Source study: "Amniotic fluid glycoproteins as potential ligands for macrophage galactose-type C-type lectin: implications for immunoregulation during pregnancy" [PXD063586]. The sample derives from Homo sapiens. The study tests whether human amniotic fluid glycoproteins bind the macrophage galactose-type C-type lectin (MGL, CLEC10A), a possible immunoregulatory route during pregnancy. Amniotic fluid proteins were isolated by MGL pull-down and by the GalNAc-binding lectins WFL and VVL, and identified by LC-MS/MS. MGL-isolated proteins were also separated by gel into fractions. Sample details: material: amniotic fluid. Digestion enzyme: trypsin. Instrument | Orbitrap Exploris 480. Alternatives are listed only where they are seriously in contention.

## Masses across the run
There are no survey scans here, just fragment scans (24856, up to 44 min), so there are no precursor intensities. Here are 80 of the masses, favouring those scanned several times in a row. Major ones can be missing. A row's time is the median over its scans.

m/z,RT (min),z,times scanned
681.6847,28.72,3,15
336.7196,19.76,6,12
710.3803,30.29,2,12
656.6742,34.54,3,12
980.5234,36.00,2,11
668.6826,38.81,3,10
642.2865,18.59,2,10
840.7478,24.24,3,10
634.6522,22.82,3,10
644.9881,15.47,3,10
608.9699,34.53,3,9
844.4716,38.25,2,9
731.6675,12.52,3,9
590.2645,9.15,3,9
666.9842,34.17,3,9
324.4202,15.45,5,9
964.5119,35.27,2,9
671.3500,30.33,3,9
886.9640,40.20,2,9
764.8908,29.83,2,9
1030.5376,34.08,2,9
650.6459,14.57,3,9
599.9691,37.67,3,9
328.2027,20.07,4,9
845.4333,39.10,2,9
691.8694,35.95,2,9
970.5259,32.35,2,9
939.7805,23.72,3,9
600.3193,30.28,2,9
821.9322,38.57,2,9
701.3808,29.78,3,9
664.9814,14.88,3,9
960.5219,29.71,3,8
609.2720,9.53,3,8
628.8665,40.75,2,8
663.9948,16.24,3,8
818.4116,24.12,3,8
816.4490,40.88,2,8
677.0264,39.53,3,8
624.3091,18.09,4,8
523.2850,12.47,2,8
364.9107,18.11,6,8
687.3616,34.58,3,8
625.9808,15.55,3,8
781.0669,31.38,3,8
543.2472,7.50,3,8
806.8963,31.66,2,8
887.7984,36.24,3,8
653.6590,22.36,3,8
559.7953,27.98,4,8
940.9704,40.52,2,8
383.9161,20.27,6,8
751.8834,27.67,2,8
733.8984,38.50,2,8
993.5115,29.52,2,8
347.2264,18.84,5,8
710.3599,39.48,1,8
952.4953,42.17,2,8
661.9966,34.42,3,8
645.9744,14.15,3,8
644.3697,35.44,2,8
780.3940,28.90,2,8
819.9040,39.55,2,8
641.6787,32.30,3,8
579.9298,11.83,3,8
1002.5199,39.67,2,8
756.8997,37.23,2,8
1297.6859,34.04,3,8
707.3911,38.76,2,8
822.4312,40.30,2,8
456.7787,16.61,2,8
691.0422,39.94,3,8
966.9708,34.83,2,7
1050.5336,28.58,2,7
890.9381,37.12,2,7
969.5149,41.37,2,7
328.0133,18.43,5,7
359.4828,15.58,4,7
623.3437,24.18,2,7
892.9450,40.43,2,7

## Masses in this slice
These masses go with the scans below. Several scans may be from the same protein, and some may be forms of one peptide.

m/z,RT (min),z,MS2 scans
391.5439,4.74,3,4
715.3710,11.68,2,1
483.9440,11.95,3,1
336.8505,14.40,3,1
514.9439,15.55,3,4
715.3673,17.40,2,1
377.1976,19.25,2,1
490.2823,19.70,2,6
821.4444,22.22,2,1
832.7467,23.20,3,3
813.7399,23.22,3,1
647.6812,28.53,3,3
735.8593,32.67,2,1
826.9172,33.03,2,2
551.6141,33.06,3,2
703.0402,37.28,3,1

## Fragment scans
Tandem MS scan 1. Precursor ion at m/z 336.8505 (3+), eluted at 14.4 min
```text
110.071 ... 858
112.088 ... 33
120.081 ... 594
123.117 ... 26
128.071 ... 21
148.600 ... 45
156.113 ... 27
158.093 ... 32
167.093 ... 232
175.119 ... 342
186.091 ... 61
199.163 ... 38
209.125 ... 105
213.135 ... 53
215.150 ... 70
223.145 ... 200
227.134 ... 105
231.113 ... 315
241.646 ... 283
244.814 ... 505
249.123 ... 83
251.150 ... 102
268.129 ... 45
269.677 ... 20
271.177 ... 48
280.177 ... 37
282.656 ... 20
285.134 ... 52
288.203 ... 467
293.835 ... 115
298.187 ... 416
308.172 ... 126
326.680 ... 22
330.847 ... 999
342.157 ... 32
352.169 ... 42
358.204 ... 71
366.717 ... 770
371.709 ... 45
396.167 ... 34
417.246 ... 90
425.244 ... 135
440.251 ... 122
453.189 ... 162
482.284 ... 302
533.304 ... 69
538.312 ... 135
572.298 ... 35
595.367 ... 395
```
Assignment: EFHLH(cam)LR [good]
Protein: Complement C4-B (C4B, P0C0L5) (or a close relative)
Assigned peaks:
| m/z | ion |
|---|---|
| 175.119 | y1 |
| 288.203 | y2 |
| 482.284 | y3 |
| 241.646 | y3++ |
| 595.367 | y4 |
| 298.187 | y4++ |
| 366.717 | y5++ |
| 244.814 | y5+++ |
| 440.251 | y6++ |
| 293.835 | y6+++ |
| 158.093 | y1-NH3 |
| 271.177 | y2-NH3 |
| 358.204 | y5-NH3++ |
| 396.167 | b3-H2O |
| 352.169 | b5-H2O++ |
| 249.123 | a2 |
| 330.847 | prec-H2O+++ |
| 251.150 | internal HL |
| 280.177 | internal LH(cam)-CO |
| 285.134 | internal FH |
| 308.172 | internal LH(cam) |
| 110.071 | immonium H |
| 112.088 | immonium R-NH3 |
| 120.081 | immonium F |

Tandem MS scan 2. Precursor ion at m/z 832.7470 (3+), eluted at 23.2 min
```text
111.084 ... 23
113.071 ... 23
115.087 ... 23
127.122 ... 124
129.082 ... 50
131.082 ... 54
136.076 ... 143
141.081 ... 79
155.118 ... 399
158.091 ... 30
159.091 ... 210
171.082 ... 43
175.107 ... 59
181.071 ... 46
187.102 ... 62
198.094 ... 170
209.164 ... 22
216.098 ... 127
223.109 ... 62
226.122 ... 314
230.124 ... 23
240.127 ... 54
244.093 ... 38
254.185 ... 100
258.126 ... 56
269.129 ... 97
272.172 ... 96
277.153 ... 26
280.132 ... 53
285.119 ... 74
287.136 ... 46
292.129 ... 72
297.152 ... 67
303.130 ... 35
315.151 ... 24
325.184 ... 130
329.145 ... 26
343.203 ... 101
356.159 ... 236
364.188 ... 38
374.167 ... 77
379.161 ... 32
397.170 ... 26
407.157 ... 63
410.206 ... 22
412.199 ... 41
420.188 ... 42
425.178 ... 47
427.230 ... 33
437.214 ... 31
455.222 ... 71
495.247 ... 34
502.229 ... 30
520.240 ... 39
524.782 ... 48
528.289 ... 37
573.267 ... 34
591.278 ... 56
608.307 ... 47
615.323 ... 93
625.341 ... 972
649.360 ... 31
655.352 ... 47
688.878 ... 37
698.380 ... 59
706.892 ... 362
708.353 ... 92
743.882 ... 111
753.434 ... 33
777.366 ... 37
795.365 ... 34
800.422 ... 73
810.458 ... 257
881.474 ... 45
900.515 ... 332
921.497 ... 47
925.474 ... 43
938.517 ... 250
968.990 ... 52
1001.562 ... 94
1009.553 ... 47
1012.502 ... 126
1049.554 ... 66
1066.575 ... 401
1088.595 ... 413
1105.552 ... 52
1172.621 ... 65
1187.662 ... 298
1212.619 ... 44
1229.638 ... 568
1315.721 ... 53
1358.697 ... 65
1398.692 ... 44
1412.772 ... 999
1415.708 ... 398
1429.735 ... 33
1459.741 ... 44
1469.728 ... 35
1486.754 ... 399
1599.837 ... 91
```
Assignment: ASQSVSSSYLAWYQQK(cam)PGQAPR [fair]
Protein: Immunoglobulin kappa variable 3-20 (IGKV3-20, P01619), if the peptide is right
Assigned peaks:
| m/z | ion |
|---|---|
| 272.172 | y2 |
| 528.289 | y5 |
| 625.341 | y6 |
| 810.458 | y7 |
| 938.517 | y8 |
| 1066.575 | y9 |
| 1229.638 | y10 |
| 615.323 | y10++ |
| 1415.708 | y11 |
| 1486.754 | y12 |
| 743.882 | y12++ |
| 1599.837 | y13 |
| 800.422 | y13++ |
| 925.474 | y15++ |
| 968.990 | y16++ |
| 1012.502 | y17++ |
| 1105.552 | y19++ |
| 287.136 | b3 |
| 374.167 | b4 |
| 158.091 | y1-NH3 |
| 921.497 | y8-NH3 |
| 1049.554 | y9-NH3 |
| 1212.619 | y10-NH3 |
| 1398.692 | y11-NH3 |
| 1469.728 | y12-NH3 |
| 356.159 | b4-H2O |
| 455.222 | b5-H2O |
| 131.082 | a2 |
| 216.098 | internal SQ |
| 258.126 | internal AW |
| 277.153 | internal YL |
| 285.119 | internal SQS-H2O |
| 292.129 | internal YQ |
| 303.130 | internal SQS |
| 364.188 | internal SYL |
| 420.188 | internal YQQ |
| 136.076 | immonium Y |
| 159.091 | immonium W |

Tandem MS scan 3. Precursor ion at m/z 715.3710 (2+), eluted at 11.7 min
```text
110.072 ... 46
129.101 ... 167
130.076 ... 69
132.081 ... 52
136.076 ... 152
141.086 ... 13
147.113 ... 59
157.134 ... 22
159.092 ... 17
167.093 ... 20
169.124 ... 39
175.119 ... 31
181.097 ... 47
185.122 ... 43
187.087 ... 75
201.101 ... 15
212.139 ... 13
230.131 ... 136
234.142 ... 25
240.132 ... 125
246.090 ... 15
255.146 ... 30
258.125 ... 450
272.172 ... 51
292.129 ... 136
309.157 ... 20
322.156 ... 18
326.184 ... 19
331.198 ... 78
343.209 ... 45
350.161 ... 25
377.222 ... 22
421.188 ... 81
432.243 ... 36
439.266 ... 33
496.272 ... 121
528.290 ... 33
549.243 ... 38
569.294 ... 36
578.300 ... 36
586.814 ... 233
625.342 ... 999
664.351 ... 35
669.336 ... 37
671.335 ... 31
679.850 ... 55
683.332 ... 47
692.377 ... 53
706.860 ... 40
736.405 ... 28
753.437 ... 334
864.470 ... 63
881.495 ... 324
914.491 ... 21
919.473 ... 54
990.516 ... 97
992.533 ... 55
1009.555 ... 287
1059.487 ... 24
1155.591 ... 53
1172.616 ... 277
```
Assignment: AWYQQKPGQAPR [firm]
Protein: Immunoglobulin kappa variable 3-20 (IGKV3-20, P01619) (or a close relative)
Assigned peaks:
| m/z | ion |
|---|---|
| 175.119 | y1 |
| 272.172 | y2 |
| 343.209 | y3 |
| 528.290 | y5 |
| 625.342 | y6 |
| 753.437 | y7 |
| 377.222 | y7++ |
| 881.495 | y8 |
| 1009.555 | y9 |
| 1172.616 | y10 |
| 586.814 | y10++ |
| 679.850 | y11++ |
| 258.125 | b2 |
| 421.188 | b3 |
| 549.243 | b4 |
| 255.146 | y2-NH3 |
| 326.184 | y3-NH3 |
| 736.405 | y7-NH3 |
| 864.470 | y8-NH3 |
| 992.533 | y9-NH3 |
| 1155.591 | y10-NH3 |
| 578.300 | y10-NH3++ |
| 671.335 | y11-NH3++ |
| 230.131 | a2 |
| 706.860 | prec-NH3++ |
| 292.129 | internal YQ |
| 136.076 | immonium Y |
| 159.092 | immonium W |

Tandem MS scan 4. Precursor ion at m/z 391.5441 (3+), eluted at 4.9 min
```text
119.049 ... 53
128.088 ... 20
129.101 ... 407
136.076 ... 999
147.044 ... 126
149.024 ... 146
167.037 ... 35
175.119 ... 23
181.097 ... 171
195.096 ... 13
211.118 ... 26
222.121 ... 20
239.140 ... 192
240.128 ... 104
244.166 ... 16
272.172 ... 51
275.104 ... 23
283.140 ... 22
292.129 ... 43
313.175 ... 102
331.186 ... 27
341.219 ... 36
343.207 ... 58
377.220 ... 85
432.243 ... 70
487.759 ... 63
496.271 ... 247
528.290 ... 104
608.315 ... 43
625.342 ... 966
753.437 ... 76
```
Compared with scan 3, this peptide measures about 257.12 Da lighter. Shared peaks include scan 3's y1, y2, y3, y5, y6, y7 and y7++. Moved by the same mass: that scan's b4 to 292.129 (b2 here).
Assignment: YQQKPGQAPR [firm]
Protein: Immunoglobulin kappa variable 3-20 (IGKV3-20, P01619) (or a close relative)
Assigned peaks:
| m/z | ion |
|---|---|
| 175.119 | y1 |
| 272.172 | y2 |
| 343.207 | y3 |
| 528.290 | y5 |
| 625.342 | y6 |
| 313.175 | y6++ |
| 753.437 | y7 |
| 377.220 | y7++ |
| 292.129 | b2 |
| 608.315 | y6-NH3 |
| 275.104 | b2-NH3 |
| 283.140 | internal PGQ |
| 136.076 | immonium Y |

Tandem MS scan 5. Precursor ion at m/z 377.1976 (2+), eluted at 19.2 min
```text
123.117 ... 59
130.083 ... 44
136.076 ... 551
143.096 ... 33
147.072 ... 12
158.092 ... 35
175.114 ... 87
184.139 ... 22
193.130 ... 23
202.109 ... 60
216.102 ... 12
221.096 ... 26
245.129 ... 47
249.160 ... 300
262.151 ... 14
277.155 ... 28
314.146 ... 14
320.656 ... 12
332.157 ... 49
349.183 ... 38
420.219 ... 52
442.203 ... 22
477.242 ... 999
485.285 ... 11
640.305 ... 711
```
Assignment: IYGASSR [firm]
Protein: Immunoglobulin kappa variable 3-20 (IGKV3-20, P01619)
Assigned peaks:
| m/z | ion |
|---|---|
| 262.151 | y2 |
| 349.183 | y3 |
| 420.219 | y4 |
| 477.242 | y5 |
| 640.305 | y6 |
| 320.656 | y6++ |
| 277.155 | b2 |
| 158.092 | y1-NH3 |
| 332.157 | y3-NH3 |
| 249.160 | a2 |
| 136.076 | immonium Y |

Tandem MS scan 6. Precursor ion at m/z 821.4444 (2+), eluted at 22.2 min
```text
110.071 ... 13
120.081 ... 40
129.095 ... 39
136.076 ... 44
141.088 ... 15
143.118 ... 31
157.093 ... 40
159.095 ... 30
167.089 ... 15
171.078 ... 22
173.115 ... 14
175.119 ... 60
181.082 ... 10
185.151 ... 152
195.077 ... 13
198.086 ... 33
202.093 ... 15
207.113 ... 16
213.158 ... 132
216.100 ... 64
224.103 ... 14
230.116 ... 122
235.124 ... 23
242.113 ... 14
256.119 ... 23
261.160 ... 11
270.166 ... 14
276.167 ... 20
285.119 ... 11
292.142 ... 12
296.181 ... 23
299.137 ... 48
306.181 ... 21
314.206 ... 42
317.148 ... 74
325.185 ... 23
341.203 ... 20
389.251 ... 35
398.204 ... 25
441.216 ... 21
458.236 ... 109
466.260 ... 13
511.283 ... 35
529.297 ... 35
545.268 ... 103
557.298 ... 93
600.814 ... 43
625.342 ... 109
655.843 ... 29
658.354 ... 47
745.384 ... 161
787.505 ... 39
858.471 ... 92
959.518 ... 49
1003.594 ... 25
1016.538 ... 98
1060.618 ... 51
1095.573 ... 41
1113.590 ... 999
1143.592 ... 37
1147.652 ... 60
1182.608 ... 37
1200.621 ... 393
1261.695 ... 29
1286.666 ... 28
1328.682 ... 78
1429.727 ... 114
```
Assignment: VLTQSPGTLSLSPGER [firm]
Protein: Immunoglobulin kappa variable 3-20 (IGKV3-20, P01619)
Assigned peaks:
| m/z | ion |
|---|---|
| 175.119 | y1 |
| 458.236 | y4 |
| 545.268 | y5 |
| 658.354 | y6 |
| 745.384 | y7 |
| 858.471 | y8 |
| 959.518 | y9 |
| 1016.538 | y10 |
| 1113.590 | y11 |
| 557.298 | y11++ |
| 1200.621 | y12 |
| 600.814 | y12++ |
| 1328.682 | y13 |
| 1429.727 | y14 |
| 213.158 | b2 |
| 314.206 | b3 |
| 529.297 | b5 |
| 1095.573 | y11-H2O |
| 1182.608 | y12-H2O |
| 655.843 | y13-H2O++ |
| 511.283 | b5-H2O |
| 198.086 | internal QS-H2O |
| 216.100 | internal QS |
| 224.103 | internal SPG-H2O |
| 230.116 | internal TQ |
| 242.113 | internal SPG |
| 299.137 | internal TQS-H2O |
| 317.148 | internal TQS |

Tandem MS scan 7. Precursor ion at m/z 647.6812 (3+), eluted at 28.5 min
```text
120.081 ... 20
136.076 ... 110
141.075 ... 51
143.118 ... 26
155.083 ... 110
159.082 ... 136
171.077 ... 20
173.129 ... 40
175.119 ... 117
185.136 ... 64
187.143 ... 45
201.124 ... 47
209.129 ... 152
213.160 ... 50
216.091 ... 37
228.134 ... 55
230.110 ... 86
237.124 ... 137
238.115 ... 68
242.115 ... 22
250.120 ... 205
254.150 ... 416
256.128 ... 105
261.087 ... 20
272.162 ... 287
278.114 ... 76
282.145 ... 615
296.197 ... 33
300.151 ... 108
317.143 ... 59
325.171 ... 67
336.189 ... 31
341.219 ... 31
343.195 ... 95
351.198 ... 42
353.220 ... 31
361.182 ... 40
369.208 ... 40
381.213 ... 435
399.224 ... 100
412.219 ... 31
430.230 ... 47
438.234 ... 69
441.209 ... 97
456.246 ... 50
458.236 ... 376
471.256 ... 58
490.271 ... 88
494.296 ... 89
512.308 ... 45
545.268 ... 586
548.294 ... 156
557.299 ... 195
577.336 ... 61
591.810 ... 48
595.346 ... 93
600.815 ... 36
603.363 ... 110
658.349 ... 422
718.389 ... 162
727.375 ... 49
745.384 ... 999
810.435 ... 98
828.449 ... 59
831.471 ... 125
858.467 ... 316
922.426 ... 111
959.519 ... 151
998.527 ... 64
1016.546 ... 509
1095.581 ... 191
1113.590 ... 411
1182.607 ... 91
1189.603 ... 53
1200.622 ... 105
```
Relative to scan 6, this peptide measures about 299.15 Da heavier. The peaks in common include scan 6's y7, y8, y9, y10, y11, y11++, y12 and y12++. Moved by the same mass: that scan's b2 to 512.308 (b5 here), b5 to 828.449 (b8 here).
Assignment: GEIVLTQSPGTLSLSPGER [good]
Protein: Immunoglobulin kappa variable 3-20 (IGKV3-20, P01619)
Assigned peaks:
| m/z | ion |
|---|---|
| 175.119 | y1 |
| 361.182 | y3 |
| 458.236 | y4 |
| 545.268 | y5 |
| 658.349 | y6 |
| 745.384 | y7 |
| 858.467 | y8 |
| 959.519 | y9 |
| 1016.546 | y10 |
| 1113.590 | y11 |
| 557.299 | y11++ |
| 1200.622 | y12 |
| 600.815 | y12++ |
| 399.224 | b4 |
| 512.308 | b5 |
| 828.449 | b8 |
| 441.209 | y4-NH3 |
| 727.375 | y7-H2O |
| 471.256 | y9-H2O++ |
| 998.527 | y10-H2O |
| 1095.581 | y11-H2O |
| 548.294 | y11-H2O++ |
| 1182.607 | y12-H2O |
| 591.810 | y12-H2O++ |
| 282.145 | b3-H2O |
| 381.213 | b4-H2O |
| 494.296 | b5-H2O |
| 595.346 | b6-H2O |
| 810.435 | b8-H2O |
| 272.162 | a3 |
| 155.083 | internal PG |
| 173.129 | internal LS-CO |
| 201.124 | internal LS |
| 213.160 | internal IV |
| 242.115 | internal SPG |
| 256.128 | internal PGT |
| 317.143 | internal TQS |
| 343.195 | internal LTQ |
| 430.230 | internal LTQS |
| 456.246 | internal PGTLS |

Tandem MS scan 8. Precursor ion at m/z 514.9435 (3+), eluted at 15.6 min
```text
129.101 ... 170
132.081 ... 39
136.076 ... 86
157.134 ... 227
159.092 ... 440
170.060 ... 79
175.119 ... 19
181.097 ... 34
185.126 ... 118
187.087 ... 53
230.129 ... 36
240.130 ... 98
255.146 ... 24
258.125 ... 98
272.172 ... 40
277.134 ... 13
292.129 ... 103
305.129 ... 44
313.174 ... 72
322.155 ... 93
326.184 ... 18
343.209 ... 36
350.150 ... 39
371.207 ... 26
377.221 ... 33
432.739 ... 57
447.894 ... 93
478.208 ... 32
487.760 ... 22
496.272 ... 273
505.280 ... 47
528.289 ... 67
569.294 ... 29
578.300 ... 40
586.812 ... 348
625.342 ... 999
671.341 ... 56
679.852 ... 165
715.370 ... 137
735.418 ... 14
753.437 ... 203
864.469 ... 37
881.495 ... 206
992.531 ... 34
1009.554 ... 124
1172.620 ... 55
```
Compared with scan 3, the neutral mass is about 113.08 Da heavier. Recurring here: that scan's y6, y7, y7++, y8, y9, y10, y10++ and y11++. Shifted by that mass: that scan's b2 to 371.207 (b3 here).
Assignment: LAWYQQKPGQAPR [firm]
Protein: Immunoglobulin kappa variable 3-20 (IGKV3-20, P01619) (or a close relative)
Assigned peaks:
| m/z | ion |
|---|---|
| 175.119 | y1 |
| 272.172 | y2 |
| 343.209 | y3 |
| 528.289 | y5 |
| 625.342 | y6 |
| 313.174 | y6++ |
| 753.437 | y7 |
| 377.221 | y7++ |
| 881.495 | y8 |
| 1009.554 | y9 |
| 505.280 | y9++ |
| 1172.620 | y10 |
| 586.812 | y10++ |
| 679.852 | y11++ |
| 715.370 | y12++ |
| 185.126 | b2 |
| 371.207 | b3 |
| 255.146 | y2-NH3 |
| 326.184 | y3-NH3 |
| 864.469 | y8-NH3 |
| 432.739 | y8-NH3++ |
| 992.531 | y9-NH3 |
| 578.300 | y10-NH3++ |
| 671.341 | y11-NH3++ |
| 157.134 | a2 |
| 230.129 | internal AW-CO |
| 258.125 | internal AW |
| 292.129 | internal YQ |
| 322.155 | internal WY-CO |
| 350.150 | internal WY |
| 478.208 | internal WYQ |
| 136.076 | immonium Y |
| 159.092 | immonium W |

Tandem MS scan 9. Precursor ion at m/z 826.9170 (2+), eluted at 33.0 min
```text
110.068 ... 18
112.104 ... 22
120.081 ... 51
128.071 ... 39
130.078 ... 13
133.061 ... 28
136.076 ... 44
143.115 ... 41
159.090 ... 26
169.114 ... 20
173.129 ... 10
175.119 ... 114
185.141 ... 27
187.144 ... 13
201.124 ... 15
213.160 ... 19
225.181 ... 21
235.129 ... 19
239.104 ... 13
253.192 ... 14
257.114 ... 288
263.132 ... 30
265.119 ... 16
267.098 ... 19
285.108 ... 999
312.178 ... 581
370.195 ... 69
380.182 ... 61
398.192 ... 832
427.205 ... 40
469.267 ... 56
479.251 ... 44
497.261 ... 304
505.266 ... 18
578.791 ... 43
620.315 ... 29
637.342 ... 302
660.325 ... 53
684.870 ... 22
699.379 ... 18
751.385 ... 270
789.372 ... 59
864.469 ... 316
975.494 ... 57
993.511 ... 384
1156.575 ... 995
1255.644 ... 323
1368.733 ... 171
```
Assignment: (+26)-EELVYELNPLDHR [good]
Protein: Complement C4-B (C4B, P0C0L5) (or a close relative)
Assigned peaks:
| m/z | ion |
|---|---|
| 175.119 | y1 |
| 312.178 | y2 |
| 427.205 | y3 |
| 637.342 | y5 |
| 751.385 | y6 |
| 864.469 | y7 |
| 993.511 | y8 |
| 1156.575 | y9 |
| 578.791 | y9++ |
| 1255.644 | y10 |
| 1368.733 | y11 |
| 684.870 | y11++ |
| 285.108 | b2 |
| 398.192 | b3 |
| 497.261 | b4 |
| 660.325 | b5 |
| 789.372 | b6 |
| 620.315 | y5-NH3 |
| 975.494 | y8-H2O |
| 267.098 | b2-H2O |
| 380.182 | b3-H2O |
| 479.251 | b4-H2O |
| 128.071 | a1 |
| 257.114 | a2 |
| 370.195 | a3 |
| 469.267 | a4 |
| 213.160 | internal LV |
| 505.266 | internal ELVY |
| 136.076 | immonium Y |

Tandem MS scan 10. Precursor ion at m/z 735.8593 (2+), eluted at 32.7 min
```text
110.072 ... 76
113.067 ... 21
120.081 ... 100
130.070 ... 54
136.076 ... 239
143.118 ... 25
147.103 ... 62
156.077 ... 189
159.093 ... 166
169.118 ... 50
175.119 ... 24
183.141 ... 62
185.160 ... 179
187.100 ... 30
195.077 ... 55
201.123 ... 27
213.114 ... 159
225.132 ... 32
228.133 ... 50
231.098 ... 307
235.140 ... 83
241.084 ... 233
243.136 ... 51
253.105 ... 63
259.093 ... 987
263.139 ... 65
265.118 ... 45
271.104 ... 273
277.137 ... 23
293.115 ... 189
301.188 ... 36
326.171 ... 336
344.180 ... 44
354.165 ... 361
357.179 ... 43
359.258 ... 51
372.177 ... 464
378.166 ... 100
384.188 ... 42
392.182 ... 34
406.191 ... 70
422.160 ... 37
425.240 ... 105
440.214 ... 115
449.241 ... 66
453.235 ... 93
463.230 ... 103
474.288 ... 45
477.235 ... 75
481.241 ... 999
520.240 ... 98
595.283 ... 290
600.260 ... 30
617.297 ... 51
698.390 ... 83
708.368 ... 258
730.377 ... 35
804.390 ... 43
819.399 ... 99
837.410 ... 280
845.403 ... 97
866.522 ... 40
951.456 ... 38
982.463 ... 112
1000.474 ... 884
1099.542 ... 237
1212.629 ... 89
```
Assignment: EELVYELNPLDH [firm]
Protein: Complement C4-B (C4B, P0C0L5) (or a close relative)
Assigned peaks:
| m/z | ion |
|---|---|
| 156.077 | y1 |
| 271.104 | y2 |
| 384.188 | y3 |
| 481.241 | y4 |
| 595.283 | y5 |
| 708.368 | y6 |
| 837.410 | y7 |
| 1000.474 | y8 |
| 1099.542 | y9 |
| 1212.629 | y10 |
| 259.093 | b2 |
| 372.177 | b3 |
| 463.230 | y4-H2O |
| 819.399 | y7-H2O |
| 982.463 | y8-H2O |
| 241.084 | b2-H2O |
| 354.165 | b3-H2O |
| 453.235 | b4-H2O |
| 231.098 | a2 |
| 344.180 | a3 |
| 228.133 | internal LN |
| 243.136 | internal EL |
| 263.139 | internal VY |
| 265.118 | internal YE-CO |
| 293.115 | internal YE |
| 326.171 | internal PLD |
| 357.179 | internal ELN |
| 392.182 | internal VYE |
| 440.214 | internal NPLD |
| 520.240 | internal YELN |
| 110.072 | immonium H |
| 136.076 | immonium Y |

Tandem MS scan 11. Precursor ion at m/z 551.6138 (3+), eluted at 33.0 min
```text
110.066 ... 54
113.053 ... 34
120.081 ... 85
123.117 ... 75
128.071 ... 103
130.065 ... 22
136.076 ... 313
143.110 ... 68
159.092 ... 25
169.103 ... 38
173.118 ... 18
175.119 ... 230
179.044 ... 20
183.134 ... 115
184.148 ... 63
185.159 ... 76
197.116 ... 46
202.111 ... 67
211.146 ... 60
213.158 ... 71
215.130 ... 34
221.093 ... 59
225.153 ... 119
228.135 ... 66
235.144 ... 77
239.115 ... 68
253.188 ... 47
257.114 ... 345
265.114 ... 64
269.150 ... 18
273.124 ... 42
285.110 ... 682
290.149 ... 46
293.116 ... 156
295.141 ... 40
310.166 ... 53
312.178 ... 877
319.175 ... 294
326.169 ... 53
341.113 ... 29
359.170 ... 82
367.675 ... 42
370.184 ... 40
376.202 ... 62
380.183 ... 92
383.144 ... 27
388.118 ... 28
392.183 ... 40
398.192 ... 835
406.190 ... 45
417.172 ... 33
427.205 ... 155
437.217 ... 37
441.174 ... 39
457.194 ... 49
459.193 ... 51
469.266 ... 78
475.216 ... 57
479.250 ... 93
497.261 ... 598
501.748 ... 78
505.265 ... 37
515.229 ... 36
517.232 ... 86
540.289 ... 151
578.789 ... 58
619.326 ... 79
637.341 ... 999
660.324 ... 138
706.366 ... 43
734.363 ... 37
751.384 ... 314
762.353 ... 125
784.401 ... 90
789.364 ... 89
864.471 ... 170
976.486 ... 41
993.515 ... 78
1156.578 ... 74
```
Same neutral mass as scan 9, in a different charge state and at about the same time. The peaks in common include that scan's y2, y3, y5, y6, y7, y8, y9 and y9++.
Assignment: (+26)-EELVYELNPLDHR [good]
Protein: Complement C4-B (C4B, P0C0L5) (or a close relative)
Assigned peaks:
| m/z | ion |
|---|---|
| 175.119 | y1 |
| 312.178 | y2 |
| 427.205 | y3 |
| 540.289 | y4 |
| 637.341 | y5 |
| 319.175 | y5++ |
| 751.384 | y6 |
| 864.471 | y7 |
| 993.515 | y8 |
| 1156.578 | y9 |
| 578.789 | y9++ |
| 285.110 | b2 |
| 398.192 | b3 |
| 497.261 | b4 |
| 660.324 | b5 |
| 789.364 | b6 |
| 619.326 | y5-H2O |
| 310.166 | y5-H2O++ |
| 734.363 | y6-NH3 |
| 976.486 | y8-NH3 |
| 380.183 | b3-H2O |
| 479.250 | b4-H2O |
| 128.071 | a1 |
| 257.114 | a2 |
| 469.266 | a4 |
| 211.146 | internal PL |
| 228.135 | internal LN |
| 293.116 | internal YE |
| 326.169 | internal PLD |
| 392.183 | internal VYE |
| 505.265 | internal ELVY |
| 136.076 | immonium Y |

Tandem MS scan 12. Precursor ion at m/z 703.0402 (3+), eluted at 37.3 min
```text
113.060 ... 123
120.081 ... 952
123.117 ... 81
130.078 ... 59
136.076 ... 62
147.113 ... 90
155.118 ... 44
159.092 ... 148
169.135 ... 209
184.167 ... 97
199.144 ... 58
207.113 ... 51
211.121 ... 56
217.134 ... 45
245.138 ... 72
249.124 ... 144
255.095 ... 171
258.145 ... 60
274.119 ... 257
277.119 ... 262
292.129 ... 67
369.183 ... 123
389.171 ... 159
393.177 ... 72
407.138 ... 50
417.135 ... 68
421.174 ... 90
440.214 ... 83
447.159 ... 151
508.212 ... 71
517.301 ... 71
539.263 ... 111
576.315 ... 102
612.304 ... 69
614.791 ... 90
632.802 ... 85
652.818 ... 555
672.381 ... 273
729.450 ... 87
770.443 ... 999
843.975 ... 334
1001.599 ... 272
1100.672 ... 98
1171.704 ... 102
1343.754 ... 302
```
Assignment: GSFEFPVGDAVSK(cam)VLQIEK [fair]
Protein: Complement C4-B (C4B, P0C0L5) (or a close relative), if the peptide is right
Assigned peaks:
| m/z | ion |
|---|---|
| 147.113 | y1 |
| 517.301 | y4 |
| 729.450 | y6 |
| 1001.599 | y8 |
| 1100.672 | y9 |
| 1171.704 | y10 |
| 1343.754 | y12 |
| 672.381 | y12++ |
| 770.443 | y14++ |
| 843.975 | y15++ |
| 292.129 | b3 |
| 421.174 | b4 |
| 258.145 | y2-H2O |
| 274.119 | b3-H2O |
| 393.177 | a4 |
| 249.124 | internal FE-CO |
| 277.119 | internal FE |
| 440.214 | internal PVGDA |
| 120.081 | immonium F |

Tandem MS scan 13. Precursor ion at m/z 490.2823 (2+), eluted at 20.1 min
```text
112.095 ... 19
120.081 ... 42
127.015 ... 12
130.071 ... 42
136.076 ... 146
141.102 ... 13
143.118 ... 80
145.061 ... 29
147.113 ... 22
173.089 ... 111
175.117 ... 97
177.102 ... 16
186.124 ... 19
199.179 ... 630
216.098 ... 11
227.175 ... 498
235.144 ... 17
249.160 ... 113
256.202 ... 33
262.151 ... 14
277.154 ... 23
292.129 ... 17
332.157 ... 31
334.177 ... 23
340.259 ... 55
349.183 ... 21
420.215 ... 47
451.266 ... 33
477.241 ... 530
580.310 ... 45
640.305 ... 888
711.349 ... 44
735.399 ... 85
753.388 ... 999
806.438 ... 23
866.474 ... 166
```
Against scan 5, this peptide measures about 226.17 Da heavier. The peaks in common include that scan's y2, y3, y4, y5 and y6.
Assignment: LLIYGASSR [firm]
Protein: Immunoglobulin kappa variable 3-20 (IGKV3-20, P01619)
Assigned peaks:
| m/z | ion |
|---|---|
| 175.117 | y1 |
| 262.151 | y2 |
| 349.183 | y3 |
| 420.215 | y4 |
| 477.241 | y5 |
| 640.305 | y6 |
| 753.388 | y7 |
| 866.474 | y8 |
| 227.175 | b2 |
| 340.259 | b3 |
| 332.157 | y3-NH3 |
| 199.179 | a2 |
| 216.098 | internal GAS |
| 249.160 | internal IY-CO |
| 277.154 | internal IY |
| 292.129 | internal YGA |
| 334.177 | internal IYG |
| 136.076 | immonium Y |

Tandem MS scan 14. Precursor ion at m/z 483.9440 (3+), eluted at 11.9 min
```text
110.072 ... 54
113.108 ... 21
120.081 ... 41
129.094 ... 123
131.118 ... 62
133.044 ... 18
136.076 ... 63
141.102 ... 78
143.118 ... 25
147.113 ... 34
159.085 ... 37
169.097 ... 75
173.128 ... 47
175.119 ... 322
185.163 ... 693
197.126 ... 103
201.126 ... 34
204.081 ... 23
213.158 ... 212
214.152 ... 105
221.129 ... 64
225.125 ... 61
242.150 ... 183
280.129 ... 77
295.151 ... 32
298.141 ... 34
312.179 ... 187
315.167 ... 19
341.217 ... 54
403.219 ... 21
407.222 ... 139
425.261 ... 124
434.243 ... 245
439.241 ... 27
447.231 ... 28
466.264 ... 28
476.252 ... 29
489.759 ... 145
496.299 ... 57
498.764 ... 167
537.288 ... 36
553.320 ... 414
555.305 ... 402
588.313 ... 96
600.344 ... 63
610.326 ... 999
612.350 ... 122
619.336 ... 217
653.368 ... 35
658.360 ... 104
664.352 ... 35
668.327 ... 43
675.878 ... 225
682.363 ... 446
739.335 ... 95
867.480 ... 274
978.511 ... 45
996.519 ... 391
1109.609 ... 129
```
Assignment: VLQIEK(cam)EGAIHR [good]
Protein: Complement C4-B (C4B, P0C0L5) (or a close relative)
Assigned peaks:
| m/z | ion |
|---|---|
| 175.119 | y1 |
| 312.179 | y2 |
| 425.261 | y3 |
| 496.299 | y4 |
| 553.320 | y5 |
| 682.363 | y6 |
| 867.480 | y7 |
| 434.243 | y7++ |
| 996.519 | y8 |
| 498.764 | y8++ |
| 1109.609 | y9 |
| 555.305 | y9++ |
| 619.336 | y10++ |
| 675.878 | y11++ |
| 213.158 | b2 |
| 341.217 | b3 |
| 295.151 | y2-NH3 |
| 664.352 | y6-H2O |
| 978.511 | y8-H2O |
| 489.759 | y8-H2O++ |
| 610.326 | y10-H2O++ |
| 185.163 | a2 |
| 242.150 | internal LQ |
| 315.167 | internal EK(cam) |
| 110.072 | immonium H |

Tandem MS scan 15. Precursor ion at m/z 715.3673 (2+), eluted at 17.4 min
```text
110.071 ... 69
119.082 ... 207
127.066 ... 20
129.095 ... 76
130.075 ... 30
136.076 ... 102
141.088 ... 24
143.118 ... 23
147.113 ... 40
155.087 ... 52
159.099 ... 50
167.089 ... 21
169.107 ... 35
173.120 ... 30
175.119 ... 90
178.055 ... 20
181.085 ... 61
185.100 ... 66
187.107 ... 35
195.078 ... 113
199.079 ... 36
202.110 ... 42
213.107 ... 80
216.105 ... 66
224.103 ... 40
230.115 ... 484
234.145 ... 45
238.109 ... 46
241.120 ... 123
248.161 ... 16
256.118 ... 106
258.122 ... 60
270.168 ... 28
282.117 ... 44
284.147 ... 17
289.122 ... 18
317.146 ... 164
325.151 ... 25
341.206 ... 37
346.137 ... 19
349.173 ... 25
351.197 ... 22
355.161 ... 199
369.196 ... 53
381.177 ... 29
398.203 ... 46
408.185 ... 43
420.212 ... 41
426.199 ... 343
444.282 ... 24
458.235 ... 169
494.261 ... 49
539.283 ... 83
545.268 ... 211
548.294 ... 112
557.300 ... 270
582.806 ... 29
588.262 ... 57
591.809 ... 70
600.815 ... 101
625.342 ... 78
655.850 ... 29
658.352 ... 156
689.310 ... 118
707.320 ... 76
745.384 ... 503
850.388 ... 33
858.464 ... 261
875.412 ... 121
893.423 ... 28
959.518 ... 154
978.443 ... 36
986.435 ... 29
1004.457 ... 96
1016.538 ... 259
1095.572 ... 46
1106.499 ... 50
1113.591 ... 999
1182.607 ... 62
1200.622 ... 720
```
Relative to scan 6, this peptide measures about 212.15 Da lighter. Shared peaks include scan 6's y7, y8, y9, y10, y11, y11++, y12 and y12++. Shifted by that mass: scan 6's b5 to 317.146 (b3 here).
Assignment: TQSPGTLSLSPGER [firm]
Protein: Immunoglobulin kappa variable 3-20 (IGKV3-20, P01619)
Assigned peaks:
| m/z | ion |
|---|---|
| 175.119 | y1 |
| 458.235 | y4 |
| 545.268 | y5 |
| 658.352 | y6 |
| 745.384 | y7 |
| 858.464 | y8 |
| 959.518 | y9 |
| 1016.538 | y10 |
| 1113.591 | y11 |
| 557.300 | y11++ |
| 1200.622 | y12 |
| 600.815 | y12++ |
| 230.115 | b2 |
| 317.146 | b3 |
| 1095.572 | y11-H2O |
| 548.294 | y11-H2O++ |
| 1182.607 | y12-H2O |
| 591.809 | y12-H2O++ |

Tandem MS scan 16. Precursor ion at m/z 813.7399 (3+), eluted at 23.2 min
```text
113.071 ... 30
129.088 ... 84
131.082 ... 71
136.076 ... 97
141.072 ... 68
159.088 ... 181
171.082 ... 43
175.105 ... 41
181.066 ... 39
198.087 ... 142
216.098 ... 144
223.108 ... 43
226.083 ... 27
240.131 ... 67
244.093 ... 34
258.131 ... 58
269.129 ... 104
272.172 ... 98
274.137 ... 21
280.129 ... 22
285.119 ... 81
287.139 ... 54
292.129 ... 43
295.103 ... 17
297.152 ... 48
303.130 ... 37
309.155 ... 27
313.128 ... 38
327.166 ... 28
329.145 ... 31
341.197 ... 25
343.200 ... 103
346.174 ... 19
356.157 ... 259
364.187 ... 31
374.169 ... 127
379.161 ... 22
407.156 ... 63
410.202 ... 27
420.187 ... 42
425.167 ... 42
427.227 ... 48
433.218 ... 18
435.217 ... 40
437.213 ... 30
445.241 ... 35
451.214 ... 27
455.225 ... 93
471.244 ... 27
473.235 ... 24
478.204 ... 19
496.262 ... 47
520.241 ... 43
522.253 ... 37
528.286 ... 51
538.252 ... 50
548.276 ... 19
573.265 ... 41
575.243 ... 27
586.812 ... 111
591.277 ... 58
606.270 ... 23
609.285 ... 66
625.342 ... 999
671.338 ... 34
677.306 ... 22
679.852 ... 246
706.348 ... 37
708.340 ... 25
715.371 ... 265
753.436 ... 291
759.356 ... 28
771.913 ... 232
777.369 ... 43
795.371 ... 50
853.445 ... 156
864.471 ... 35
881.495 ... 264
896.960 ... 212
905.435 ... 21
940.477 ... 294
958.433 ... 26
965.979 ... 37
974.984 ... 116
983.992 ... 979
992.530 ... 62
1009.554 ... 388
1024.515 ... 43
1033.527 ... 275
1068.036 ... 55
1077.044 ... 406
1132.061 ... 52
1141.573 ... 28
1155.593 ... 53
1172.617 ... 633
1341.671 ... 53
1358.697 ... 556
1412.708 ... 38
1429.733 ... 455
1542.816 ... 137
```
Compared with scan 8, the neutral mass is about 896.39 Da heavier. Recurring here: scan 8's y6, y7, y8, y9, y10, y10++, y11++ and y12++.
Assignment: ASQSVSSSYLAWYQQKPGQAPR [firm]
Protein: Immunoglobulin kappa variable 3-20 (IGKV3-20, P01619)
Assigned peaks:
| m/z | ion |
|---|---|
| 272.172 | y2 |
| 528.286 | y5 |
| 625.342 | y6 |
| 753.436 | y7 |
| 881.495 | y8 |
| 1009.554 | y9 |
| 1172.617 | y10 |
| 586.812 | y10++ |
| 1358.697 | y11 |
| 679.852 | y11++ |
| 1429.733 | y12 |
| 715.371 | y12++ |
| 1542.816 | y13 |
| 771.913 | y13++ |
| 853.445 | y14++ |
| 896.960 | y15++ |
| 940.477 | y16++ |
| 983.992 | y17++ |
| 1033.527 | y18++ |
| 1077.044 | y19++ |
| 374.169 | b4 |
| 473.235 | b5 |
| 864.471 | y8-NH3 |
| 992.530 | y9-NH3 |
| 1155.593 | y10-NH3 |
| 1341.671 | y11-NH3 |
| 671.338 | y11-NH3++ |
| 1412.708 | y12-NH3 |
| 974.984 | y17-H2O++ |
| 1024.515 | y18-H2O++ |
| 1068.036 | y19-H2O++ |
| 1132.061 | y20-H2O++ |
| 356.157 | b4-H2O |
| 455.225 | b5-H2O |
| 131.082 | a2 |
| 346.174 | a4 |
| 445.241 | a5 |
| 198.087 | internal SQ-H2O |
| 216.098 | internal SQ |
| 274.137 | internal SVS |
| 285.119 | internal SQS-H2O |
| 292.129 | internal YQ |
| 303.130 | internal SQS |
| 364.187 | internal SYL |
| 420.187 | internal YQQ |
| 425.167 | internal SSSY |
| 606.270 | internal WYQQ |
| 136.076 | immonium Y |

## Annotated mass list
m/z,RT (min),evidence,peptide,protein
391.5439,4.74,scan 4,YQQKPGQAPR,IGKV3-20 (or a close relative)
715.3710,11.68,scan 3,AWYQQKPGQAPR,IGKV3-20 (or a close relative)
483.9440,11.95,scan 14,VLQIEK(cam)EGAIHR,C4B (or a close relative)
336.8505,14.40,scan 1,EFHLH(cam)LR,C4B (or a close relative)
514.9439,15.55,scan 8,LAWYQQKPGQAPR,IGKV3-20 (or a close relative)
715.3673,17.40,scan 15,TQSPGTLSLSPGER,IGKV3-20
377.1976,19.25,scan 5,IYGASSR,IGKV3-20
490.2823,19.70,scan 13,LLIYGASSR,IGKV3-20
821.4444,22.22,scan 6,VLTQSPGTLSLSPGER,IGKV3-20
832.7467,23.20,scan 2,ASQSVSSSYLAWYQQK(cam)PGQAPR (uncertain),"IGKV3-20, if the peptide is right"
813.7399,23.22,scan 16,ASQSVSSSYLAWYQQKPGQAPR,IGKV3-20
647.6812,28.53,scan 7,GEIVLTQSPGTLSLSPGER,IGKV3-20
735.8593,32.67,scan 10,EELVYELNPLDH,C4B (or a close relative)
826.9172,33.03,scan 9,(+26)-EELVYELNPLDHR,C4B (or a close relative)
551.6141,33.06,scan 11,(+26)-EELVYELNPLDHR,C4B (or a close relative)
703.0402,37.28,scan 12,GSFEFPVGDAVSK(cam)VLQIEK (uncertain),"C4B (or a close relative), if the peptide is right"

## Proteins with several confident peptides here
- Scans 1, 9, 10, 11 and 14: 4 peptides of Complement C4-B (C4B, P0C0L5). These scans cover residues 832-838 and 930-954 of its 1744 residues. Each could also come from a close relative. Scan 12 may belong here too.
- Scans 3, 4, 5, 6, 7, 8, 13, 15 and 16: 9 peptides of Immunoglobulin kappa variable 3-20 (IGKV3-20, P01619). These scans cover residues 20-38 and 45-75 of its 116 residues. 3 of the peptides could also come from a close relative. Scan 2 may belong here too.